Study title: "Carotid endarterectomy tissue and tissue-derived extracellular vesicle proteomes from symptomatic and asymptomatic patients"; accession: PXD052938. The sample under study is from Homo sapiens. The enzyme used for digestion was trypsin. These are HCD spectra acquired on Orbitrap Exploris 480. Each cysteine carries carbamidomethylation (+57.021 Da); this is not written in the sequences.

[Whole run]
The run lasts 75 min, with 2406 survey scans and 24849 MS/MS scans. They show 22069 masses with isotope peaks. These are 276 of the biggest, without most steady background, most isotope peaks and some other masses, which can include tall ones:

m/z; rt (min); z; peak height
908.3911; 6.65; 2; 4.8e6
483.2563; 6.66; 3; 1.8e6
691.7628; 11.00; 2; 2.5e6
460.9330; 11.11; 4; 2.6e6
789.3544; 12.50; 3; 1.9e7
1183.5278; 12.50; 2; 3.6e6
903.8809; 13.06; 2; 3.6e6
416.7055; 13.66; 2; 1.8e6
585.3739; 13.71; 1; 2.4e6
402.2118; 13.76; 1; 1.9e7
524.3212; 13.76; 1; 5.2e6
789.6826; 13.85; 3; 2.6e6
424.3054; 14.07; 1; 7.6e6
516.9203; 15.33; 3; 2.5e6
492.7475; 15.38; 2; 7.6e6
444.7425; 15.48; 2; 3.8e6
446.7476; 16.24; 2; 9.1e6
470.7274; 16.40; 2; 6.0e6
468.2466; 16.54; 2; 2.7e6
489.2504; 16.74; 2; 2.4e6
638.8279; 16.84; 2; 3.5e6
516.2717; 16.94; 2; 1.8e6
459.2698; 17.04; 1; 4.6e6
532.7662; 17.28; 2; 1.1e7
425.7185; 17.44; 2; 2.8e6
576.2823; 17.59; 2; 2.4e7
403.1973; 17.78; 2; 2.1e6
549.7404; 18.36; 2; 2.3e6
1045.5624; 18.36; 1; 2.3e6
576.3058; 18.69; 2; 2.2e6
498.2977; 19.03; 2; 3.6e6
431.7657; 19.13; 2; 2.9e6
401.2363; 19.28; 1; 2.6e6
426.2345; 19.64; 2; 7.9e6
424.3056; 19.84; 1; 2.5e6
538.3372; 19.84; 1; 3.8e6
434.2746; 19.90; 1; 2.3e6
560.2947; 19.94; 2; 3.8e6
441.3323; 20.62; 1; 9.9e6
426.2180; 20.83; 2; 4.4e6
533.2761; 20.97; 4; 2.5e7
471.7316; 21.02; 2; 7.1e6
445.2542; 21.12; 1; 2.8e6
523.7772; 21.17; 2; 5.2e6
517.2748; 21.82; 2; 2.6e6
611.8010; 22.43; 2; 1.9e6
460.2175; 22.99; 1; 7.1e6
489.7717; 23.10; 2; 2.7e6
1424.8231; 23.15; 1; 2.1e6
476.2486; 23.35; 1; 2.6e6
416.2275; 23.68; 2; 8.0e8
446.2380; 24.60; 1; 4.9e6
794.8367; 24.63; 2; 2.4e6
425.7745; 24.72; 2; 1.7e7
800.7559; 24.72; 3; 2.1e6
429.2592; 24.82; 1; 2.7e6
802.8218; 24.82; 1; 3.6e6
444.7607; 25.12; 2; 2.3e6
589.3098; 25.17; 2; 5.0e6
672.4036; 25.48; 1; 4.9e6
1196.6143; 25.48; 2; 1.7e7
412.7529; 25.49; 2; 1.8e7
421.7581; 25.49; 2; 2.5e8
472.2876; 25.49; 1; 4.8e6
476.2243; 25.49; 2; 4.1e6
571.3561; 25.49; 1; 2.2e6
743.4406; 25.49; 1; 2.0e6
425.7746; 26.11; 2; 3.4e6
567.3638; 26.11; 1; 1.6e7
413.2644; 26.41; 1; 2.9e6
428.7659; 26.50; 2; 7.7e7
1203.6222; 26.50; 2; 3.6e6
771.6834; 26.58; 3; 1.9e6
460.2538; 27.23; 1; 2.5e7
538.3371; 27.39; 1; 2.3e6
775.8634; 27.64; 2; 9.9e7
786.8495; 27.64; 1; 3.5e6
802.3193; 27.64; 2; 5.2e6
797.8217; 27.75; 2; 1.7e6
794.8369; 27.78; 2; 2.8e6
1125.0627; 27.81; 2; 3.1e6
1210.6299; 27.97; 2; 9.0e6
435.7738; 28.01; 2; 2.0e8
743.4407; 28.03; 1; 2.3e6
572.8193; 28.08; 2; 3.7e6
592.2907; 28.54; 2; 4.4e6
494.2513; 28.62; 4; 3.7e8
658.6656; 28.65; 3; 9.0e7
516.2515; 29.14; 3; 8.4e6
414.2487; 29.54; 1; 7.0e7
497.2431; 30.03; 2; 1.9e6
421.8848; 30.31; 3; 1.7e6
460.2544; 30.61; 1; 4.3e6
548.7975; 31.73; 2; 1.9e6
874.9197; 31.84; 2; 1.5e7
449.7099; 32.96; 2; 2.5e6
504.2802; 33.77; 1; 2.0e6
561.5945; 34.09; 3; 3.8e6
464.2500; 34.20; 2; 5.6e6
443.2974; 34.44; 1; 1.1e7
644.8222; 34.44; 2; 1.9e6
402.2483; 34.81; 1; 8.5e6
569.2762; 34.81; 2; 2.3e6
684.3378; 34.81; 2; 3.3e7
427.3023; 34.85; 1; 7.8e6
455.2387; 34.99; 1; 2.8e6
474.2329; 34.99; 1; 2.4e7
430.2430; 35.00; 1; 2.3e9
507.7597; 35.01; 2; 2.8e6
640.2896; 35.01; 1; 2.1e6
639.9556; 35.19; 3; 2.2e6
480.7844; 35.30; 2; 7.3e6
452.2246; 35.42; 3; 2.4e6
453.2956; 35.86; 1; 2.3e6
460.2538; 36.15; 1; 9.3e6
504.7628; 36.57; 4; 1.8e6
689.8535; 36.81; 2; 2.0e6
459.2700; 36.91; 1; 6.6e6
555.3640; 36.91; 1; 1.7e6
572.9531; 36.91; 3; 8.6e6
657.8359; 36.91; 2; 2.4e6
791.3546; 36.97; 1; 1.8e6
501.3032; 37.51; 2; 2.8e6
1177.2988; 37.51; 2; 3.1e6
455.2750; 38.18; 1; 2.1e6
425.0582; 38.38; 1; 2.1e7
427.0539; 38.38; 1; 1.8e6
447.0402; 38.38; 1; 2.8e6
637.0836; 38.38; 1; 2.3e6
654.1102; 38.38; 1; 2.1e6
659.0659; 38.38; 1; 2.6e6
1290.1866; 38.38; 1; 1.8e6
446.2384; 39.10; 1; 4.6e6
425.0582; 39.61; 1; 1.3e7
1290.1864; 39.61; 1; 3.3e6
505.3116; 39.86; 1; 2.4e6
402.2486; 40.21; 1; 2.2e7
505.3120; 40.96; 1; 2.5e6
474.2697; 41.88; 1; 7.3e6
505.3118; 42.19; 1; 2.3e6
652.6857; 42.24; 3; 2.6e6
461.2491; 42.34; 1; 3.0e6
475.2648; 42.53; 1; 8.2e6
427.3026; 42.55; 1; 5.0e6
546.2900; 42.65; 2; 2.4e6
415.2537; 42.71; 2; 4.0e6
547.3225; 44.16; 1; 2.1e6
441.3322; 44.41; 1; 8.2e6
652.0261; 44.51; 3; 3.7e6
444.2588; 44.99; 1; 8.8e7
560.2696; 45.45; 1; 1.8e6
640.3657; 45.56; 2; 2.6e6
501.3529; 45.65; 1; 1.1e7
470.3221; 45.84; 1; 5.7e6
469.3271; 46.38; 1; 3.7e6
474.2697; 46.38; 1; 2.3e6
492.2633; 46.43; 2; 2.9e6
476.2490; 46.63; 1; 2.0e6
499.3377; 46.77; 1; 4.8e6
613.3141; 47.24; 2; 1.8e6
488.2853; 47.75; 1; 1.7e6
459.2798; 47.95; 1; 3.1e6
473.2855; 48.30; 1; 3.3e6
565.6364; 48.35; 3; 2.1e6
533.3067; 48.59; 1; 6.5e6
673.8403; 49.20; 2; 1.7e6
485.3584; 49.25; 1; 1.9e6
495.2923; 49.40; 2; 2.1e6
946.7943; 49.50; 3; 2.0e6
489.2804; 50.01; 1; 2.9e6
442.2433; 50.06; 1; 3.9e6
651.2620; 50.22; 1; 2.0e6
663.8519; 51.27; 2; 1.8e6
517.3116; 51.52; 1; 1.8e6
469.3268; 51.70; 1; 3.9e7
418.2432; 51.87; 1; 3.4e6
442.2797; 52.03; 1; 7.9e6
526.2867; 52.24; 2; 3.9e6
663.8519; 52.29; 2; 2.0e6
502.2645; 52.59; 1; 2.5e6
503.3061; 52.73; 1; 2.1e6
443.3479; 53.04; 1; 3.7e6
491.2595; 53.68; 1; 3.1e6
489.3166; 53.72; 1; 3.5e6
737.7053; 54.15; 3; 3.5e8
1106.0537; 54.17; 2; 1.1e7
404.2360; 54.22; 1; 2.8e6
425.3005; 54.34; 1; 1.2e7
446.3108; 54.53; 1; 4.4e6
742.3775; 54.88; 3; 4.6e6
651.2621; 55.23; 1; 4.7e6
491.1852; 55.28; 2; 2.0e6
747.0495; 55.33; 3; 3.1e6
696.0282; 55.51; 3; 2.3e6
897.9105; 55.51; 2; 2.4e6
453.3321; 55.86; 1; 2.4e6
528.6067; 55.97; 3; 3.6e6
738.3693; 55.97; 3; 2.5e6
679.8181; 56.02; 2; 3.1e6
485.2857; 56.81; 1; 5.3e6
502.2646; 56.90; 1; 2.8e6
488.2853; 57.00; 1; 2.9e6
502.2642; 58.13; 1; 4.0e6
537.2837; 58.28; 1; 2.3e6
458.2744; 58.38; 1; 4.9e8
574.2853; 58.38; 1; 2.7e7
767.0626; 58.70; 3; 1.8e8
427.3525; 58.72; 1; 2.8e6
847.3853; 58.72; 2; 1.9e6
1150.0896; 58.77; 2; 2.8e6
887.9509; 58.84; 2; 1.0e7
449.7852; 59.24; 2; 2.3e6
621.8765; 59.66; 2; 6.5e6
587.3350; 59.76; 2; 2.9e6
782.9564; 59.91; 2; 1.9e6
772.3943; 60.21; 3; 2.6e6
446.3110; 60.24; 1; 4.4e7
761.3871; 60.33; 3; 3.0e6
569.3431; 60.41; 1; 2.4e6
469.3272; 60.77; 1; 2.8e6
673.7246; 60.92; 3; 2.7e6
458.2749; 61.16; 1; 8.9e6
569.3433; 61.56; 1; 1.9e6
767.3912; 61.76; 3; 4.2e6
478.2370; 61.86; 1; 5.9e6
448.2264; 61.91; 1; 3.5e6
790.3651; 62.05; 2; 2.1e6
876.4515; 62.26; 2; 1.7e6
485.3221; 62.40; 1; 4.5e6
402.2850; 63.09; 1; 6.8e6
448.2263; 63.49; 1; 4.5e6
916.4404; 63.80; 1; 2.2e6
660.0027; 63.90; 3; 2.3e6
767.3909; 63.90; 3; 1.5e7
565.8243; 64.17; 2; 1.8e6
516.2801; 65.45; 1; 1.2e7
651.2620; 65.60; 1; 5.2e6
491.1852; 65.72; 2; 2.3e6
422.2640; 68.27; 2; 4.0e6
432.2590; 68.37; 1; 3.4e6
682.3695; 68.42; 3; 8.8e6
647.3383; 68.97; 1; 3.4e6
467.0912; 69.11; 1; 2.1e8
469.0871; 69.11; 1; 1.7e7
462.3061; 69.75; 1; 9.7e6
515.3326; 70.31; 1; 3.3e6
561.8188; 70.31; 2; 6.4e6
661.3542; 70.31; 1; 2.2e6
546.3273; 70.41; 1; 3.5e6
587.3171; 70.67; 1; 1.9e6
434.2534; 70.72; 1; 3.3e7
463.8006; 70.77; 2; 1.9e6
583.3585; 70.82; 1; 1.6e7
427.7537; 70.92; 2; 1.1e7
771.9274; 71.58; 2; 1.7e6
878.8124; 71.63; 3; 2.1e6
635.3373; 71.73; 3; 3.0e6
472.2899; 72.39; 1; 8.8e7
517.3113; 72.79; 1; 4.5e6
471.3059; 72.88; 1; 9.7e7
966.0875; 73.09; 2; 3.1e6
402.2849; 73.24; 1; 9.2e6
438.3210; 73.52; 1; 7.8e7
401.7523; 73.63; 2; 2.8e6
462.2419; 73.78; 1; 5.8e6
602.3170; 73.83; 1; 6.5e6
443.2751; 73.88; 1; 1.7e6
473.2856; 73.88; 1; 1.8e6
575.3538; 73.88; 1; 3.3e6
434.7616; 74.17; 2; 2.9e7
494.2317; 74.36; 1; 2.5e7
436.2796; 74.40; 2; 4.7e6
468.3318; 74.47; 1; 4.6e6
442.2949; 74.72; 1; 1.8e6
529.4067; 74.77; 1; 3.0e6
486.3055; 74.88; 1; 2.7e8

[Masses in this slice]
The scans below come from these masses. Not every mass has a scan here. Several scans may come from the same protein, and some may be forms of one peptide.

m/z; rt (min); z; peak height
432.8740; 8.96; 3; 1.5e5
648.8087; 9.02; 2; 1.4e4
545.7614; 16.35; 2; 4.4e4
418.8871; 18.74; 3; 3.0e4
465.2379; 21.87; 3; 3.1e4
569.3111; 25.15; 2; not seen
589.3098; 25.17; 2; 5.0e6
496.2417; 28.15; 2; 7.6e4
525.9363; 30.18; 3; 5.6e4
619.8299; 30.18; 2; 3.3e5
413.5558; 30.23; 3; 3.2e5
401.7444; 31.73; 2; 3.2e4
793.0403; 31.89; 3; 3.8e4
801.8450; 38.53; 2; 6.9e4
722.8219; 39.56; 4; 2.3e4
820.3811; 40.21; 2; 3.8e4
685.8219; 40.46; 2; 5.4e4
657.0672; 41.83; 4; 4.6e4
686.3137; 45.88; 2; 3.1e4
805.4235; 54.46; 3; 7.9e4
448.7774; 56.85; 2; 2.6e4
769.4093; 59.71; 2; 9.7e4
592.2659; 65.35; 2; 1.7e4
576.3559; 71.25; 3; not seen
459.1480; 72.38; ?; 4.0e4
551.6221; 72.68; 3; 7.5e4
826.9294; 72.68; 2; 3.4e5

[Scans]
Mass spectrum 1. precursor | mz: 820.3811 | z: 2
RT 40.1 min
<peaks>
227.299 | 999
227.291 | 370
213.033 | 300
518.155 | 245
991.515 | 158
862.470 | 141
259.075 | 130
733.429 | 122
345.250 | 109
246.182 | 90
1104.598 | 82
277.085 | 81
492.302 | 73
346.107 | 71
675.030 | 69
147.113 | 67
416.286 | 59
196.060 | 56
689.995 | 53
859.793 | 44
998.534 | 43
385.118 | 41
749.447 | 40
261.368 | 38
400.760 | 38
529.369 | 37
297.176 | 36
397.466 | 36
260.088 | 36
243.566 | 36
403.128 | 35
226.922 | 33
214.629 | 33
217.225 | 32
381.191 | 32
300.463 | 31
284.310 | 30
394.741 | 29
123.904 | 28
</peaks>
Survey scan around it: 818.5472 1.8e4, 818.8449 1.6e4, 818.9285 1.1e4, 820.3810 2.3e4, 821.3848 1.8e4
Assignment: EM(ox)SGDLEEGM(ox)LAVVK, probability 99%
Ions assigned:
y1: 147.11
y2: 246.18
b2-H2O: 259.08
SGD internal: 260.09
b2: 277.09
y3: 345.25
b3-H2O: 346.11
b4-H2O: 403.13
y4: 416.29
b5-H2O: 518.16
y5: 529.37
y7: 733.43
y8: 862.47
y9: 991.52
y10: 1104.60

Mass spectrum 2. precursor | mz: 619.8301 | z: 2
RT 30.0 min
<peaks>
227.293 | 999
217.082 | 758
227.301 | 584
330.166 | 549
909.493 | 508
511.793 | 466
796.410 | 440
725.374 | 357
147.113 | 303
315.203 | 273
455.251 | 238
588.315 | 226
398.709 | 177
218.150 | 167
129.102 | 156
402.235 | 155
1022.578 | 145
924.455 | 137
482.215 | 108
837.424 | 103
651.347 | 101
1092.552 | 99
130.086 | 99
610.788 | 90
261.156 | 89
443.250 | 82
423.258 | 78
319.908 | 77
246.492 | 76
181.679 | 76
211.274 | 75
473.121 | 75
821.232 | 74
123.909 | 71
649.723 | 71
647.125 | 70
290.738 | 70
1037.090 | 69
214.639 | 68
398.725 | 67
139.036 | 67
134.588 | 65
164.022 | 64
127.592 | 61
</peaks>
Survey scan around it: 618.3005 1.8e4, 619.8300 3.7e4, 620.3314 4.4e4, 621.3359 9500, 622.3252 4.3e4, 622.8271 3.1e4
Assignment: SEILAHWSPAK, probability 99%
Ions assigned:
y1-H2O: 129.10
y1-NH3: 130.09
y1: 147.11
b2: 217.08
y2: 218.15
y3: 315.20
b3: 330.17
y7^2: 398.71
y4: 402.24
b4: 443.25
y8^2: 455.25
AHWS internal: 482.22
y9^2: 511.79
y5: 588.32
b6: 651.35
y6: 725.37
y7: 796.41
b7: 837.42
y8: 909.49
b8: 924.46
y9: 1022.58
b10: 1092.55

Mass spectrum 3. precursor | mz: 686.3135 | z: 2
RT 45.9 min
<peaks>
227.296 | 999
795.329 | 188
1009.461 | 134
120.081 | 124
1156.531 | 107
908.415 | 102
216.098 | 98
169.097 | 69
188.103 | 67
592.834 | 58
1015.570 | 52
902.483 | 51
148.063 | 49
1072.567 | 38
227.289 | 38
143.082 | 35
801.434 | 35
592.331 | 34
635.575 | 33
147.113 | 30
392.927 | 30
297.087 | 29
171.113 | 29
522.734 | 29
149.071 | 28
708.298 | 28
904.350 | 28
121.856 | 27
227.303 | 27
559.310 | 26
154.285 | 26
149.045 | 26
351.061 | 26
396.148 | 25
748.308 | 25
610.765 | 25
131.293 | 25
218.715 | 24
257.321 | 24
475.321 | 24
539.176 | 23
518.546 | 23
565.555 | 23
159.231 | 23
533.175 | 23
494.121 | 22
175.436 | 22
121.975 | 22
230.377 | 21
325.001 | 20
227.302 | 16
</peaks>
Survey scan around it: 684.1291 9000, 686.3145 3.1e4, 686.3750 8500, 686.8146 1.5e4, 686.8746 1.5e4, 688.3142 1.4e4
Assignment: unassigned

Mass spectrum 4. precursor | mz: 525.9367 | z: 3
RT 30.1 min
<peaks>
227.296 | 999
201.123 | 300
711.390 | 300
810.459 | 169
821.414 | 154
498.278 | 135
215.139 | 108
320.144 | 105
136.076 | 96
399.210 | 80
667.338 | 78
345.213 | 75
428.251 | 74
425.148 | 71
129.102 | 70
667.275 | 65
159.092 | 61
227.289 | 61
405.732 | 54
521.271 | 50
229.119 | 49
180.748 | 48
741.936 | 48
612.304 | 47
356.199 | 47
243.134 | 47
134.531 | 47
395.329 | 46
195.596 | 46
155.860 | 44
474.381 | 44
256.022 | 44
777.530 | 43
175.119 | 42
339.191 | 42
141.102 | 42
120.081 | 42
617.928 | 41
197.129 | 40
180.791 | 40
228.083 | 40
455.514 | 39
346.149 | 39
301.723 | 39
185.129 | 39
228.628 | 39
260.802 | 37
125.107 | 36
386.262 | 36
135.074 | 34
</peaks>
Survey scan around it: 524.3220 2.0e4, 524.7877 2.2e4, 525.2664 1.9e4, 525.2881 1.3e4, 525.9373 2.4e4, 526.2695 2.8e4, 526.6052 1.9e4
Assignment: LEM(ox)NYVVGGVVSHR, probability 99%
Ions assigned:
imm. Y: 136.08
y1: 175.12
a2: 215.14
b2: 243.13
y7^2: 356.20
y3: 399.21
y8^2: 405.73
M(ox)NY internal: 425.15
y4: 498.28
b5: 667.28
y12^2: 667.34
y7: 711.39
y8: 810.46

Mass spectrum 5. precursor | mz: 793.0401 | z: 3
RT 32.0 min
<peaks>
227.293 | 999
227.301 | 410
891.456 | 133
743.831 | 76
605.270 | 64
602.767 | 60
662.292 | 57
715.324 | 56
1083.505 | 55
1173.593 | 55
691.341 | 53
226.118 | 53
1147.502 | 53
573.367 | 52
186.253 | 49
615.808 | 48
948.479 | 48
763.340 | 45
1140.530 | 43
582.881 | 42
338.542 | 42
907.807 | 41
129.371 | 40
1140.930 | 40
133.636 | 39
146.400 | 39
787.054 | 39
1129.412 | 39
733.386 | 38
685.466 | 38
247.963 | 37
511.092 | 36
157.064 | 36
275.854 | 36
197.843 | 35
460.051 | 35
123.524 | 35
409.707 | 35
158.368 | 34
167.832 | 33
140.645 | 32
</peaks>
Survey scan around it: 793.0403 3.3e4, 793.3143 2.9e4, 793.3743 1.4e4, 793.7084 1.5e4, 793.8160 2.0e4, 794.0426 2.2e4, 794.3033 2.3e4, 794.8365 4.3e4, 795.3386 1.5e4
Assignment: TGPP(ox)GPP(ox)GVVGPQGPTGETGPM(ox)GER, probability 25%; TGPP(ox)GPP(ox)GVVGPQGPTGETGP(ox)MGER, probability 5%
Ions assigned for the leading candidate:
y12^2: 602.77
y5: 605.27
y6: 662.29
y14^2: 715.32
y15^2: 743.83
y7: 763.34
b10: 891.46
b11: 948.48
y11-CH4SO: 1083.51
y12-CH4SO: 1140.53
y11: 1147.50
b13: 1173.59

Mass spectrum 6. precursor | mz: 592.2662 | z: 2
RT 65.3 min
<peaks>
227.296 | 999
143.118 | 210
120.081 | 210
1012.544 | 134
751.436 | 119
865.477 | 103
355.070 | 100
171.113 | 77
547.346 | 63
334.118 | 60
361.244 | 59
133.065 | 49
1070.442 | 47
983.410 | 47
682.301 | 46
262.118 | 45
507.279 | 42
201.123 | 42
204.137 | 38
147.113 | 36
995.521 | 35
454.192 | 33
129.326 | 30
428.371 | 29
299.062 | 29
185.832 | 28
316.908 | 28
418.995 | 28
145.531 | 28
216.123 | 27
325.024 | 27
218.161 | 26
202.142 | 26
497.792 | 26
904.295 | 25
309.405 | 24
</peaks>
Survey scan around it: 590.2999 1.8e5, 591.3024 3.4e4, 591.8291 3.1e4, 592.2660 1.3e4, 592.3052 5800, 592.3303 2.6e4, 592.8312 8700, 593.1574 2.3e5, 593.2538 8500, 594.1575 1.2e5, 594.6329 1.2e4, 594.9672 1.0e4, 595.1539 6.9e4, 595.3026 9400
Assignment: LSQSM(ox)ESNSGK, probability 90%
Ions assigned:
y1: 147.11
b2: 201.12
y2: 204.14
y9: 983.41
y10: 1070.44

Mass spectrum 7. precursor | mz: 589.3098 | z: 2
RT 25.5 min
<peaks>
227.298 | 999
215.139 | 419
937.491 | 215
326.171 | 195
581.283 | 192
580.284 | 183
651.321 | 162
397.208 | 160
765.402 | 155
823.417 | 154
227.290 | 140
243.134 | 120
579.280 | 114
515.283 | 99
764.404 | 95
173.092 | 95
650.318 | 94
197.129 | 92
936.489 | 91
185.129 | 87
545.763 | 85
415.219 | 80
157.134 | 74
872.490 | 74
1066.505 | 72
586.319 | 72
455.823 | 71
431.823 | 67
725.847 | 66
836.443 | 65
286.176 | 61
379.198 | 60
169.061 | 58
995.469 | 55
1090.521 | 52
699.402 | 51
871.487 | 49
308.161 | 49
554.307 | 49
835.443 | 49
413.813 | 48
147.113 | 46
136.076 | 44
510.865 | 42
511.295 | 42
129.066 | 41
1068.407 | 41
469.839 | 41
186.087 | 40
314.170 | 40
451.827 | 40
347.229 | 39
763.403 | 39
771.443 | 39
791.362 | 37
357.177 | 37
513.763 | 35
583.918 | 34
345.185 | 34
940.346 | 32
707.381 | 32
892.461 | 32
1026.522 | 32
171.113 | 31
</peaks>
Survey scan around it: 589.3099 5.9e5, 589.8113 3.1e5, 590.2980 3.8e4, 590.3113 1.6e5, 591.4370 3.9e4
Assignment: EITALAPSTM(ox)K, probability 40%; EITALAP(ox)STMK, probability 30%
Ions assigned for the leading candidate:
y1: 147.11
a2: 215.14
b2: 243.13
ITA internal: 286.18
b3-H2O: 326.17
APST internal: 357.18
b4-H2O: 397.21
b4: 415.22
y5-CH4SO: 515.28
y5: 579.28
y6-CH4SO: 586.32
y6: 650.32
y7-CH4SO: 699.40
y7: 763.40
y9-CH4SO: 871.49

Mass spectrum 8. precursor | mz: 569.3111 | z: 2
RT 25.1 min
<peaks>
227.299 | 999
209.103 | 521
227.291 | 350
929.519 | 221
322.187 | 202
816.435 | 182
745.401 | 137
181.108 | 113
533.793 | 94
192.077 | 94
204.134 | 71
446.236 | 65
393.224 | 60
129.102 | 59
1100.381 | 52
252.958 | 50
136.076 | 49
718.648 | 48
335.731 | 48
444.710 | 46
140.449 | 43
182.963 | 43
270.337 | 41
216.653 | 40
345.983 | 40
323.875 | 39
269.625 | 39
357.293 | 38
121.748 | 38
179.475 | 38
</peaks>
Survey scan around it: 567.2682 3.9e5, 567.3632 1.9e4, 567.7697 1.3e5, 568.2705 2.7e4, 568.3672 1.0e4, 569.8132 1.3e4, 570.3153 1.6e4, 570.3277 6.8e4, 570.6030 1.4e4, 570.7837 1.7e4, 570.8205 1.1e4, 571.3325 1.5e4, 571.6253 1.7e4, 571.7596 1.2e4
Assignment: AHLAWLNQGK, probability 99%
Ions assigned:
y1-H2O: 129.10
a2: 181.11
y2: 204.13
b2: 209.10
b3: 322.19
b4: 393.22
y4: 446.24
y9^2: 533.79
y6: 745.40
y7: 816.44
y8: 929.52

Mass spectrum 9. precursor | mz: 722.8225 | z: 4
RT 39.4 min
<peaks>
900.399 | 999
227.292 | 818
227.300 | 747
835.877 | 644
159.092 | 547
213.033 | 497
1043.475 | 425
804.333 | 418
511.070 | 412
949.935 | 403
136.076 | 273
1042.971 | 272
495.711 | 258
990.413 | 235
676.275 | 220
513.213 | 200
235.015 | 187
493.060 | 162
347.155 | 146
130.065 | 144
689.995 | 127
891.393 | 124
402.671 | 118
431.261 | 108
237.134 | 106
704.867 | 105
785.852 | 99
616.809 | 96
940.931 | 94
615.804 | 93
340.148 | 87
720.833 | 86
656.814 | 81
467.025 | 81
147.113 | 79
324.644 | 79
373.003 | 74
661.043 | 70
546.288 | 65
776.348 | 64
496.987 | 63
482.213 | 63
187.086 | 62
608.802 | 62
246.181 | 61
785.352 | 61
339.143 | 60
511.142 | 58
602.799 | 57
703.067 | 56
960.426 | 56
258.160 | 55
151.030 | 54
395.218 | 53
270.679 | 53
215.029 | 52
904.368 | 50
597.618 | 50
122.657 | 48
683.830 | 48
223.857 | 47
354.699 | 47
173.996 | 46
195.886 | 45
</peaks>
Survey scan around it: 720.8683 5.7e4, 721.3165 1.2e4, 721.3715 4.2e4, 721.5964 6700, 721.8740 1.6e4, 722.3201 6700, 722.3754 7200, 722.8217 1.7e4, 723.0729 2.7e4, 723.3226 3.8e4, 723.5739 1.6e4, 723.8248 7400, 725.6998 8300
Assignment: HVEM(ox)YQWVETEESREYTEDGQVK, probability 99%
Ions assigned:
imm. Y: 136.08
y1: 147.11
imm. W: 159.09
b2: 237.13
y2: 246.18
b6^2: 402.67
y4: 431.26
b7^2: 495.71
b4: 513.21
y5: 546.29
b5: 676.28
y12^2: 720.83
y13-H2O^2: 776.35
y13^2: 785.35
y13^2 isotope: 785.85
b6: 804.33
y14^2: 835.88
y15-H2O^2: 891.39
y15^2: 900.40
y16-H2O^2: 940.93
y16^2: 949.94
b7: 990.41
y17^2: 1042.97
y17^2 isotope: 1043.48

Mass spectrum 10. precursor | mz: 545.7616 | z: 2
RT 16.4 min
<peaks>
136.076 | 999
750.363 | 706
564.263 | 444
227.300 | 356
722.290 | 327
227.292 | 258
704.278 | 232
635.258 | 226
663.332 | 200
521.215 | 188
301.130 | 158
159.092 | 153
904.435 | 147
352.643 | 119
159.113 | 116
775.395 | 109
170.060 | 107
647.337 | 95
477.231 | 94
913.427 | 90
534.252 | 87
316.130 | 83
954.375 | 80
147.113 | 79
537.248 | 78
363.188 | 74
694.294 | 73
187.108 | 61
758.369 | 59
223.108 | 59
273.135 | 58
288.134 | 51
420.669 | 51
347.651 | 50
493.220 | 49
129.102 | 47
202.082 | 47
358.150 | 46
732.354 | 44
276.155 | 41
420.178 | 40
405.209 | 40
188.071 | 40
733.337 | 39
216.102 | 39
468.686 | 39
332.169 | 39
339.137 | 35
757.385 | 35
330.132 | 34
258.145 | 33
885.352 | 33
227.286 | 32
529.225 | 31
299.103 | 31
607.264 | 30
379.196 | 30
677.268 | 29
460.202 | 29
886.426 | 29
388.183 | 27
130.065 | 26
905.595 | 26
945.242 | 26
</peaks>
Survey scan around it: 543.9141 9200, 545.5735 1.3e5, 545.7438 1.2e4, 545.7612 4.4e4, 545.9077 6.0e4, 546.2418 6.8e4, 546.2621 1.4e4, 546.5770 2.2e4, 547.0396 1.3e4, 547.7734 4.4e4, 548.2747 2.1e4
Assignment: WEQIEGNSK, probability 99%
Ions assigned:
y1-H2O: 129.10
y1: 147.11
imm. W: 159.09
a2: 288.13
b2: 316.13
y7-H2O^2: 379.20
y4-NH3: 388.18
y4: 405.21
y5: 534.25
precursor-NH3^2: 537.25
y6: 647.34
y7-H2O: 757.39
y7-NH3: 758.37
y7: 775.40
y8-H2O: 886.43
y8: 904.44
Likely co-fragmented peptide: HYGYNSYSVSNSEK (3+), giving y2 276.16, b2 301.13, b3 358.15, y3 363.19, y4 477.23, b4 521.22, y5 564.26, b5 635.26, y6 663.33, b6 722.29, y7 750.36, b7 885.35, y8 913.43

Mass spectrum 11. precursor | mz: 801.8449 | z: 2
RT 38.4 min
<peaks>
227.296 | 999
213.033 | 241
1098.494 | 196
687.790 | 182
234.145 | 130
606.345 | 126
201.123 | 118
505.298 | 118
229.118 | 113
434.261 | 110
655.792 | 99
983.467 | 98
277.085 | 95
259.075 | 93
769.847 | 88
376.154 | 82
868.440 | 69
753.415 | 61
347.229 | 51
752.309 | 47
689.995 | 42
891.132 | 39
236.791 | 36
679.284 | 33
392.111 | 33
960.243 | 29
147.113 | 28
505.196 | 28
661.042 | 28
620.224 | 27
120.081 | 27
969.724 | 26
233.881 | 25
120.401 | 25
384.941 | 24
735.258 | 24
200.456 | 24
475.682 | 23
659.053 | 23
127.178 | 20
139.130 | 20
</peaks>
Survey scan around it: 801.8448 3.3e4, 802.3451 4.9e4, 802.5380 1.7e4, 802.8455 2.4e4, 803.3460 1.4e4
Assignment: VEM(ox)EDDDFTASLSK, probability 99%
Ions assigned:
imm. F: 120.08
y1: 147.11
a2: 201.12
b2: 229.12
y2: 234.15
EM(ox)-H2O internal: 259.08
EM(ox) internal: 277.09
y3: 347.23
b3: 376.15
M(ox)ED internal: 392.11
y4: 434.26
b4: 505.20
y5: 505.30
y6: 606.35
b5: 620.22
y12-CH4SO^2: 655.79
y12^2: 687.79
y13^2: 752.31
y7: 753.42
precursor-CH4SO^2: 769.85
y8: 868.44
y9: 983.47
y10: 1098.49

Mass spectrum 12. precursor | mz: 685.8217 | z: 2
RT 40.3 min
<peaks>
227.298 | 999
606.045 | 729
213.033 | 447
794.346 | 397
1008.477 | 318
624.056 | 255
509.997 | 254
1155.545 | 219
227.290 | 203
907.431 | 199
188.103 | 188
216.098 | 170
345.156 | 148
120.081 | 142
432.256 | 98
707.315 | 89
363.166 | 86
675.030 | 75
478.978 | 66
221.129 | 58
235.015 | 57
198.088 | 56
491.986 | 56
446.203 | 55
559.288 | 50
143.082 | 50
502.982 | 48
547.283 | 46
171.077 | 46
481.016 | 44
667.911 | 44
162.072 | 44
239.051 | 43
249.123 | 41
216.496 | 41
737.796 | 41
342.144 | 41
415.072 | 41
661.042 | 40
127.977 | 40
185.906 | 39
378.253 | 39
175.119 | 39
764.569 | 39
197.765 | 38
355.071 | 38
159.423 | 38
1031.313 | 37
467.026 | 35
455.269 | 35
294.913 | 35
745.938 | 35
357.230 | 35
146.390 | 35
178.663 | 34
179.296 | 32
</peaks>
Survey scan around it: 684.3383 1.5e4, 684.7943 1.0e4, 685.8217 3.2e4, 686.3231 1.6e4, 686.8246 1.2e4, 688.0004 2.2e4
Assignment: NTFTLSCDGSLR, probability 99%
Ions assigned:
imm. F: 120.08
y1: 175.12
a2: 188.10
b2-H2O: 198.09
b2: 216.10
b3-H2O: 345.16
b3: 363.17
y4: 432.26
b4-H2O: 446.20
y5: 547.28
b5-H2O: 559.29
y6: 707.32
y7: 794.35
y8: 907.43
y9: 1008.48
y10: 1155.55

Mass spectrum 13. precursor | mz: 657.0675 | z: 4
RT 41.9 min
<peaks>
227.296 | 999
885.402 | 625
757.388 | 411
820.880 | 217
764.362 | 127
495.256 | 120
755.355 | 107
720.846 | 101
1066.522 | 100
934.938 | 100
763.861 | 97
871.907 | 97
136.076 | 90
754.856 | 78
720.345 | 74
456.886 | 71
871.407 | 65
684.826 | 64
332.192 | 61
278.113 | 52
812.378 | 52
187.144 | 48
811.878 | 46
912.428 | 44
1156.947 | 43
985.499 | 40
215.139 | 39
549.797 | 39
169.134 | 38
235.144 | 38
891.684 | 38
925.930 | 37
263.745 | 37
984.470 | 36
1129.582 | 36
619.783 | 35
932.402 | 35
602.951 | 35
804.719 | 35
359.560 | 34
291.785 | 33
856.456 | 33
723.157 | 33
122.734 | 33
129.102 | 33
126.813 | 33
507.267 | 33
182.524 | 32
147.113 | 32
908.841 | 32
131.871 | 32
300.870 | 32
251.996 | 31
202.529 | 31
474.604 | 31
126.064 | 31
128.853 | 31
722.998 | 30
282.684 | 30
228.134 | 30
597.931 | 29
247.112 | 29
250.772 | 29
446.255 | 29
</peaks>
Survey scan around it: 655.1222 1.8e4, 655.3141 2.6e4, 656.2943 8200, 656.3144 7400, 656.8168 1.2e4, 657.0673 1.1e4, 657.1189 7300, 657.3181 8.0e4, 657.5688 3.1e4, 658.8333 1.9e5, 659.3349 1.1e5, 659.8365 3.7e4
Assignment: VQAAHQWREDFASNEVVYYNAK, probability 99%
Ions assigned:
y1-H2O: 129.10
imm. Y: 136.08
y1: 147.11
b2: 228.13
YN internal: 278.11
y3: 332.19
b11^3: 456.89
y4: 495.26
b5: 507.27
b11^2: 684.83
b12^2: 720.35
b12^2 isotope: 720.85
b13-H2O^2: 754.86
b13-H2O^2 isotope: 755.36
y6: 757.39
b13^2: 763.86
b13^2 isotope: 764.36
b14-H2O^2: 811.88
b14-H2O^2 isotope: 812.38
b14^2: 820.88
y7: 856.46
b15^2: 885.40
b16-H2O^2: 925.93
b16^2: 934.94
b17^2: 984.47
y8: 985.50

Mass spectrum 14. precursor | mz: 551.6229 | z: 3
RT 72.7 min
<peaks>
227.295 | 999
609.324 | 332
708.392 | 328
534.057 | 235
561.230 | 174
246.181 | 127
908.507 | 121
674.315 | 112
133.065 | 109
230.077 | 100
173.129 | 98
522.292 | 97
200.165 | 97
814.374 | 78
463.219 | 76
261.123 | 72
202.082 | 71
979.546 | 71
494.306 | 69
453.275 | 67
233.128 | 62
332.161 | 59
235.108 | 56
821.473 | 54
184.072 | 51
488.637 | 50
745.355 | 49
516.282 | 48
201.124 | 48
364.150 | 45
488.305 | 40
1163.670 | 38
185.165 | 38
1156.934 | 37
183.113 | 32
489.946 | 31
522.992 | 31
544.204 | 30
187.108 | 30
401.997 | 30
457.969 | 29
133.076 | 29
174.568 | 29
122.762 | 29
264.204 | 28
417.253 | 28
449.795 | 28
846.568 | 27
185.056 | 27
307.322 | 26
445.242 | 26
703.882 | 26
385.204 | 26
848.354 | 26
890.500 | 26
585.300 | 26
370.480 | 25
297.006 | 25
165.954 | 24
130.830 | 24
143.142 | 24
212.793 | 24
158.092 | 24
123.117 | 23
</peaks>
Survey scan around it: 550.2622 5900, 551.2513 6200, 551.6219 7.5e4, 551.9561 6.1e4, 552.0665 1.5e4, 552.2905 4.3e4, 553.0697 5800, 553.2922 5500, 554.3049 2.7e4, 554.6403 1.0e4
Assignment: NDPYALASLVSFEVK, probability 99%
Ions assigned:
a2: 202.08
b2: 230.08
y2: 246.18
PYA internal: 332.16
SFE internal: 364.15
PYAL internal: 445.24
VSFE internal: 463.22
PYALA internal: 516.28
y4: 522.29
b5-NH3: 544.20
b5: 561.23
y5: 609.32
b6: 674.32
y13-NH3^2: 703.88
y6: 708.39
b7: 745.36
b8-H2O: 814.37
y7: 821.47
y8-H2O: 890.50
y8: 908.51
y9: 979.55
y11: 1163.67

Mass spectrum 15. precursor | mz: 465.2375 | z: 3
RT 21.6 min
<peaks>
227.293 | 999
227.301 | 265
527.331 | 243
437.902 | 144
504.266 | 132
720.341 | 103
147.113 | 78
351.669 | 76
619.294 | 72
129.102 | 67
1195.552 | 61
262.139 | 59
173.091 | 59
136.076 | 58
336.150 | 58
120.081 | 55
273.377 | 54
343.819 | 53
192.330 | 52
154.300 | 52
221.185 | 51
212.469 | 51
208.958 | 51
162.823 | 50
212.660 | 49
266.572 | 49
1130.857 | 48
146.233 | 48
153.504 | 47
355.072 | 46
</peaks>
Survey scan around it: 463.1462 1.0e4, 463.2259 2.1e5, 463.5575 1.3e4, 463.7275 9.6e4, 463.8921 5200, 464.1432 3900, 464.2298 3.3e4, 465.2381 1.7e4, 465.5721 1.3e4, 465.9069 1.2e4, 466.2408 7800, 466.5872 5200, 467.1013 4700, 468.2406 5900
Assignment: GRLTVM(ox)TDLEDK, probability 99%
Ions assigned:
y1-H2O: 129.10
y1: 147.11
y2: 262.14
y6-H2O^2: 351.67
y4: 504.27
b5: 527.33
y5: 619.29
y6: 720.34

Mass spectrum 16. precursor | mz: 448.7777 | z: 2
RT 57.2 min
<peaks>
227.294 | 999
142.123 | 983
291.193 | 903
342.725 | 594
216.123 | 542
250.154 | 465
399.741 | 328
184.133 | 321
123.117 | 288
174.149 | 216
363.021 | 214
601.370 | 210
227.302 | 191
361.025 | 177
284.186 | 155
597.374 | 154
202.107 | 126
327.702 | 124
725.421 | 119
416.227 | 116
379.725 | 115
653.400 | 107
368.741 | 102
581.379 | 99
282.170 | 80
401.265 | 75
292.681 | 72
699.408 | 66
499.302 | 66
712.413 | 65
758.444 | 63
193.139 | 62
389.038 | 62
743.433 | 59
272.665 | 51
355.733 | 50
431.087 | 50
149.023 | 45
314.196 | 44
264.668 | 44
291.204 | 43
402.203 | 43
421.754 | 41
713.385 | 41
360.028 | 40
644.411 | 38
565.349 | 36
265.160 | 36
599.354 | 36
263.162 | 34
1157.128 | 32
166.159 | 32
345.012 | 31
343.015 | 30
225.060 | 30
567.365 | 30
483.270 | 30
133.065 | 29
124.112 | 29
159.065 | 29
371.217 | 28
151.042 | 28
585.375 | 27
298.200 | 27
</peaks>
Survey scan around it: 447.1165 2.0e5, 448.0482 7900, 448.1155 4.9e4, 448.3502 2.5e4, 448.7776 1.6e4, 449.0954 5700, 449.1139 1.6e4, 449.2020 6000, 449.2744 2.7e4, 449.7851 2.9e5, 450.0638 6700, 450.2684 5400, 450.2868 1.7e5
Assignment: no confident match

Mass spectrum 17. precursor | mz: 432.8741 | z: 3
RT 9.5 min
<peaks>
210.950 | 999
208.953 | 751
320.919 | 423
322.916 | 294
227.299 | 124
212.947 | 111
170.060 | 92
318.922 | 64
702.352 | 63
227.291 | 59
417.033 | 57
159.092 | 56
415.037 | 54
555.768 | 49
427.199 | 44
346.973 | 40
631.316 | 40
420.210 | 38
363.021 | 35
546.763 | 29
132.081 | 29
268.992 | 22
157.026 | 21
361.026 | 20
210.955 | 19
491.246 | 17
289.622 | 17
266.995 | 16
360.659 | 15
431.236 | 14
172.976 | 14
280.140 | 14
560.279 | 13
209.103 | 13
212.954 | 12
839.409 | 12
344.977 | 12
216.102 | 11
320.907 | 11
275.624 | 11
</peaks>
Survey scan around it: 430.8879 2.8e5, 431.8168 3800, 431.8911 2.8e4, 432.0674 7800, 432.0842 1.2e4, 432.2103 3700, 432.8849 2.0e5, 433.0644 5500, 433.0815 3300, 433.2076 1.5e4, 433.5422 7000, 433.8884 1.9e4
Assignment: WEAAHAAEQQR, probability 90%
Ions assigned:
imm. W: 159.09
y7^2: 420.21
precursor-NH3^3: 427.20
y3: 431.24
y9^2: 491.25
y10-H2O^2: 546.76
y10^2: 555.77
y4: 560.28
y5: 631.32
y6: 702.35
y7: 839.41

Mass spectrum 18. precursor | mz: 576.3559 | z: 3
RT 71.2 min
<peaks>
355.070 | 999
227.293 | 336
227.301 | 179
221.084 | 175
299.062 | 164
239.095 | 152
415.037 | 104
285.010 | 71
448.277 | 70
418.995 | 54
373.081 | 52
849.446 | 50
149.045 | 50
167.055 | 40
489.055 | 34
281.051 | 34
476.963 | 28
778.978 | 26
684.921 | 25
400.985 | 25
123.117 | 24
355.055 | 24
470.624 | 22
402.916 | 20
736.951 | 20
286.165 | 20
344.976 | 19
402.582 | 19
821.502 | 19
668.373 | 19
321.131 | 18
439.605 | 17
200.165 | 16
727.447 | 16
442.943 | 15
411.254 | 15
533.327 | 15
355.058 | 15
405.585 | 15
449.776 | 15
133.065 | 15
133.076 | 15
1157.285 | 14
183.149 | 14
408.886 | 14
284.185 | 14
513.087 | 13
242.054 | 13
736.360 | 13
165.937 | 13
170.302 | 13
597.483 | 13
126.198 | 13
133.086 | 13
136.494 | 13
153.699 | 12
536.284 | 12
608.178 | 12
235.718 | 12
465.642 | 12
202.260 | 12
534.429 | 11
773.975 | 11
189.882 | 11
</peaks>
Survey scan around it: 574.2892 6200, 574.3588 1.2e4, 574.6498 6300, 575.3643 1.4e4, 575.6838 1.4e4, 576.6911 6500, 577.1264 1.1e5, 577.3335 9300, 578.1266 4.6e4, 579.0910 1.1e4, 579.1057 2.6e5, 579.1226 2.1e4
Assignment: unknown

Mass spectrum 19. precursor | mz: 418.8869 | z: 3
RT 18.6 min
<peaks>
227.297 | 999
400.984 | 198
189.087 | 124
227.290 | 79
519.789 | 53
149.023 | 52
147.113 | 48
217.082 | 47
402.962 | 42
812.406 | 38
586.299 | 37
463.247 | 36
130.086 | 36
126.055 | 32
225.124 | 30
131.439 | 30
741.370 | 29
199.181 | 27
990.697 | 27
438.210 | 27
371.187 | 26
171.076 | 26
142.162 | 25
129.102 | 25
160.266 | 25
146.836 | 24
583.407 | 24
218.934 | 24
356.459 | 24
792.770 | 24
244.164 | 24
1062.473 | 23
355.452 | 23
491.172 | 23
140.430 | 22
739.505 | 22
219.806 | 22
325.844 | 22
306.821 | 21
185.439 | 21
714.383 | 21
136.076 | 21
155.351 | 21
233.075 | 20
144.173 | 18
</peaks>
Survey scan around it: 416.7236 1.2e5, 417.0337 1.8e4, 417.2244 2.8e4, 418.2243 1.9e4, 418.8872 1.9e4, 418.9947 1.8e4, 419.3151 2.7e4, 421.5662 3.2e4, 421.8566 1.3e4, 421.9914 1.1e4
Assignment: SEILAHW(ox)SPAK, probability 45%; SEILAHWSP(ox)AK, probability 30%
Ions assigned for the leading candidate:
y1-H2O: 129.10
y1-NH3: 130.09
y1: 147.11
a2: 189.09
b2: 217.08
y6^2: 371.19
y8^2: 463.25
y9^2: 519.79
y5-H2O: 586.30
y6: 741.37
y7: 812.41

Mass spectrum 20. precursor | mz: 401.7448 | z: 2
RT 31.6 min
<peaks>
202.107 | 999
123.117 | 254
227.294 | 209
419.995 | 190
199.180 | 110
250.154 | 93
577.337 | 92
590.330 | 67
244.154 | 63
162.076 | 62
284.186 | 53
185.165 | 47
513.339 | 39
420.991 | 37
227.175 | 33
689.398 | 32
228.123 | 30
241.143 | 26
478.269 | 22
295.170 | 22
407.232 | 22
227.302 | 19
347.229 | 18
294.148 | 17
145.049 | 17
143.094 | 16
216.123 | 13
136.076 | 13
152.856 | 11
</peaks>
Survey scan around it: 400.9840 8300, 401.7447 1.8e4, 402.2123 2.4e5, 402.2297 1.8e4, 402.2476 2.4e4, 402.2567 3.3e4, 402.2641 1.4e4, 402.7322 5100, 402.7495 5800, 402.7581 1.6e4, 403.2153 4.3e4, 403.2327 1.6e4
Assignment: IVGWTVK, probability 75%
Ions assigned:
a2: 185.17
y3: 347.23
y5: 590.33
y6: 689.40

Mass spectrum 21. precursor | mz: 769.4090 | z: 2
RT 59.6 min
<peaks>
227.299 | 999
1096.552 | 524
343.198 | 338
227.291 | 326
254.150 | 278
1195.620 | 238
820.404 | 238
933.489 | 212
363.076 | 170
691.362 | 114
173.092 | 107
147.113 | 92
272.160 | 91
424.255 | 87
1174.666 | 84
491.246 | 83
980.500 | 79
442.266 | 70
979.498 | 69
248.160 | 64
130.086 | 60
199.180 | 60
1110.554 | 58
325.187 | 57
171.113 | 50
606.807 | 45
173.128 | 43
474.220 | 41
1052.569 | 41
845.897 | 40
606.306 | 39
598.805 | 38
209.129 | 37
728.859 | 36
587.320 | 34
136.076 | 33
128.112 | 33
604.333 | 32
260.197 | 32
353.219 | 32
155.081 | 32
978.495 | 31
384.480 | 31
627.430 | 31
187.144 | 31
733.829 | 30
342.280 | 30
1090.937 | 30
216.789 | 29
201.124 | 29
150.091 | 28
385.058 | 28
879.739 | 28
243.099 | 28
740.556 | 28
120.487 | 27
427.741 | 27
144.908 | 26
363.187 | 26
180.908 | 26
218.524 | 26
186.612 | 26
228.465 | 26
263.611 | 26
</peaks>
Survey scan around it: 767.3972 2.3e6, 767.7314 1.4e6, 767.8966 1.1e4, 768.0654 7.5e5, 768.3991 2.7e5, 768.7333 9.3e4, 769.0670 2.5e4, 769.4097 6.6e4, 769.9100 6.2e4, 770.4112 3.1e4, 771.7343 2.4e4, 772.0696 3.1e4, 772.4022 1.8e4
Assignment: ATVAVYLESLQDTK, probability 99%
Ions assigned:
y1-NH3: 130.09
imm. Y: 136.08
y1: 147.11
b2-H2O: 155.08
VA internal: 171.11
b2: 173.09
TV-CO internal: 173.13
TV internal: 201.12
y2: 248.16
b3-H2O: 254.15
b3: 272.16
b4-H2O: 325.19
b4: 343.20
y3: 363.19
b5-H2O: 424.26
b5: 442.27
y4-NH3: 474.22
y4: 491.25
b6-H2O: 587.32
y5: 604.33
y6: 691.36
y7: 820.40
y8: 933.49
y9: 1096.55
y10: 1195.62

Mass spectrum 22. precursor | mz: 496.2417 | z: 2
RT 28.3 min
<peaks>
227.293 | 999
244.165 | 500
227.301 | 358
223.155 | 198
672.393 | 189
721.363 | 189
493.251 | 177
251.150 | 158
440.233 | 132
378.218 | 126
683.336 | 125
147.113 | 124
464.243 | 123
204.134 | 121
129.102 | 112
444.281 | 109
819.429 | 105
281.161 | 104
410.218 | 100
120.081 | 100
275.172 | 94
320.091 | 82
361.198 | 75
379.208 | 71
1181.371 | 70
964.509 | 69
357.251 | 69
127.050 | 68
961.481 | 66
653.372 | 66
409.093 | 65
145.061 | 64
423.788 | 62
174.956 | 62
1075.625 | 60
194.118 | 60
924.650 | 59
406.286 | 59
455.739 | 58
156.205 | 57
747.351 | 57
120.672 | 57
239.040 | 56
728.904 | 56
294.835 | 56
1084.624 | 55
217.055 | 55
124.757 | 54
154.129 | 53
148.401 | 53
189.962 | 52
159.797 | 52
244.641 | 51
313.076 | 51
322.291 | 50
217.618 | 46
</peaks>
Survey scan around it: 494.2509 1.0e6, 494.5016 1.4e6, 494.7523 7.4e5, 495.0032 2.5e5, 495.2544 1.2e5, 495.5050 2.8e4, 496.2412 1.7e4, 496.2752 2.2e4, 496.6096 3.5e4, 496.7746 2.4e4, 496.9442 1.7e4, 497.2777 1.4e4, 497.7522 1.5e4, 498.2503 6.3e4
Assignment: GDM(ox)DISLPK, probability 99%
Ions assigned:
y1-H2O: 129.10
a2: 145.06
y1: 147.11
y2: 244.17
b3: 320.09
y3: 357.25
y7-CH4SO^2: 378.22
y7^2: 410.22
y4: 444.28
precursor-CH4SO^2: 464.24
y6: 672.39
y7: 819.43
Likely co-fragmented peptide: HIQNIDIQHLAGK (3+), giving y2 204.13, b2 251.15, y3 275.17, b3 379.21, b4 493.25, y6 653.37, b6 721.36

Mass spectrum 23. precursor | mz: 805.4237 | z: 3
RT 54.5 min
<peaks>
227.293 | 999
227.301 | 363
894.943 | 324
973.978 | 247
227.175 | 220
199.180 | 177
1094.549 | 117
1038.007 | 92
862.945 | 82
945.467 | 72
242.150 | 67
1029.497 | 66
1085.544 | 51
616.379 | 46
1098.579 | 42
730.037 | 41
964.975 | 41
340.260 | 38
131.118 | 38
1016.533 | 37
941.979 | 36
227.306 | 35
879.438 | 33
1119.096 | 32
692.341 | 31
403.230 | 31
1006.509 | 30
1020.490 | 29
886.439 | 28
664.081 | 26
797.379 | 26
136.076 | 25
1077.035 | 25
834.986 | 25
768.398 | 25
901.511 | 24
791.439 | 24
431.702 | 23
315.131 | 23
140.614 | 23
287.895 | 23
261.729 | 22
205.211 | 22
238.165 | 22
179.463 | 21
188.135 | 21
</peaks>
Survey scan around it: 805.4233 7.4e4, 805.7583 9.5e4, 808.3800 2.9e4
Assignment: ILLQGTPVAQM(ox)TEDAVDAERLK, probability 35%
Ions assigned:
a2: 199.18
b2: 227.18
LQ internal: 242.15
b3: 340.26
y5: 616.38
y19^3: 692.34
y20^3: 730.04
y16-CH4SO^2: 862.95
y16^2: 894.94
y8: 901.51
y18-CH4SO^2: 941.98
y17^2: 945.47
y18-H2O^2: 964.98
y18^2: 973.98
y9: 1016.53
y19-NH3^2: 1029.50
y19^2: 1038.01
y20-H2O^2: 1085.54
y20^2: 1094.55

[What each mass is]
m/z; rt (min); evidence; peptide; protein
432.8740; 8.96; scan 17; WEAAHAAEQQR; a variant or close relative of HLA-A
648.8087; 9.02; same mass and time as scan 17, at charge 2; WEAAHAAEQQR; a variant or close relative of HLA-A
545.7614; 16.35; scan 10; WEQIEGNSK; GALNT2
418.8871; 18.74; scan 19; SEILAHW(ox)SPAK (only a guess); APOB, if the peptide is right
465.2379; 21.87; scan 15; GRLTVM(ox)TDLEDK; LMAN2
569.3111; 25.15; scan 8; AHLAWLNQGK; ART4
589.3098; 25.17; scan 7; EITALAPSTM(ox)K (only a guess); ACTA2 (or a close relative), if the peptide is right
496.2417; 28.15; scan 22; GDM(ox)DISLPK; AHNAK
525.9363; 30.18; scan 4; LEM(ox)NYVVGGVVSHR; FBLN1
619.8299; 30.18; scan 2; SEILAHWSPAK; APOB
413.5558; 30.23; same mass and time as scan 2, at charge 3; SEILAHWSPAK; APOB
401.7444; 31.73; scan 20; IVGWTVK (uncertain); APOB, if the peptide is right
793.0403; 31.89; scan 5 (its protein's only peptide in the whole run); TGPP(ox)GPP(ox)GVVGPQGPTGETGPM(ox)GER (only a guess); COL5A1, if the peptide is right (rests on one peptide)
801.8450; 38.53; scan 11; VEM(ox)EDDDFTASLSK; CACNA2D1
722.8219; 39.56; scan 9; HVEM(ox)YQWVETEESREYTEDGQVK; TMEM43
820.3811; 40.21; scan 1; EM(ox)SGDLEEGM(ox)LAVVK; ANXA11
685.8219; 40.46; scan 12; NTFTLSCDGSLR; APOB
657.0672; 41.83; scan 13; VQAAHQWREDFASNEVVYYNAK; CACNA2D1
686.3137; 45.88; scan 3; unlabelled; -
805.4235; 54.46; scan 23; ILLQGTPVAQM(ox)TEDAVDAERLK (only a guess); C3, if the peptide is right
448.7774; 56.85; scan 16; unlabelled; -
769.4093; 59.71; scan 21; ATVAVYLESLQDTK; APOB
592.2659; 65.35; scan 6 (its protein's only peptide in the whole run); LSQSM(ox)ESNSGK; DENND2A (rests on one peptide)
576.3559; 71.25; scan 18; unlabelled; -
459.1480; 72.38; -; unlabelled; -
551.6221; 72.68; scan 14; NDPYALASLVSFEVK; ITGA8
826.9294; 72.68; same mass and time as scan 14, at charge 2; NDPYALASLVSFEVK; ITGA8

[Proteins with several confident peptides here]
- Scans 2, 12 and 21: 3 peptides of Apolipoprotein B-100 (APOB, P04114). These scans cover residues 1135-1145, 1416-1427 and 2475-2488 of its 4563 residues. Scans 19 and 20 may belong here too.
- Scans 11 and 13: 2 peptides of Voltage-dependent calcium channel subunit alpha-2/delta-1 (CACNA2D1, P54289). These scans cover residues 107-128 and 958-971 of its 1103 residues.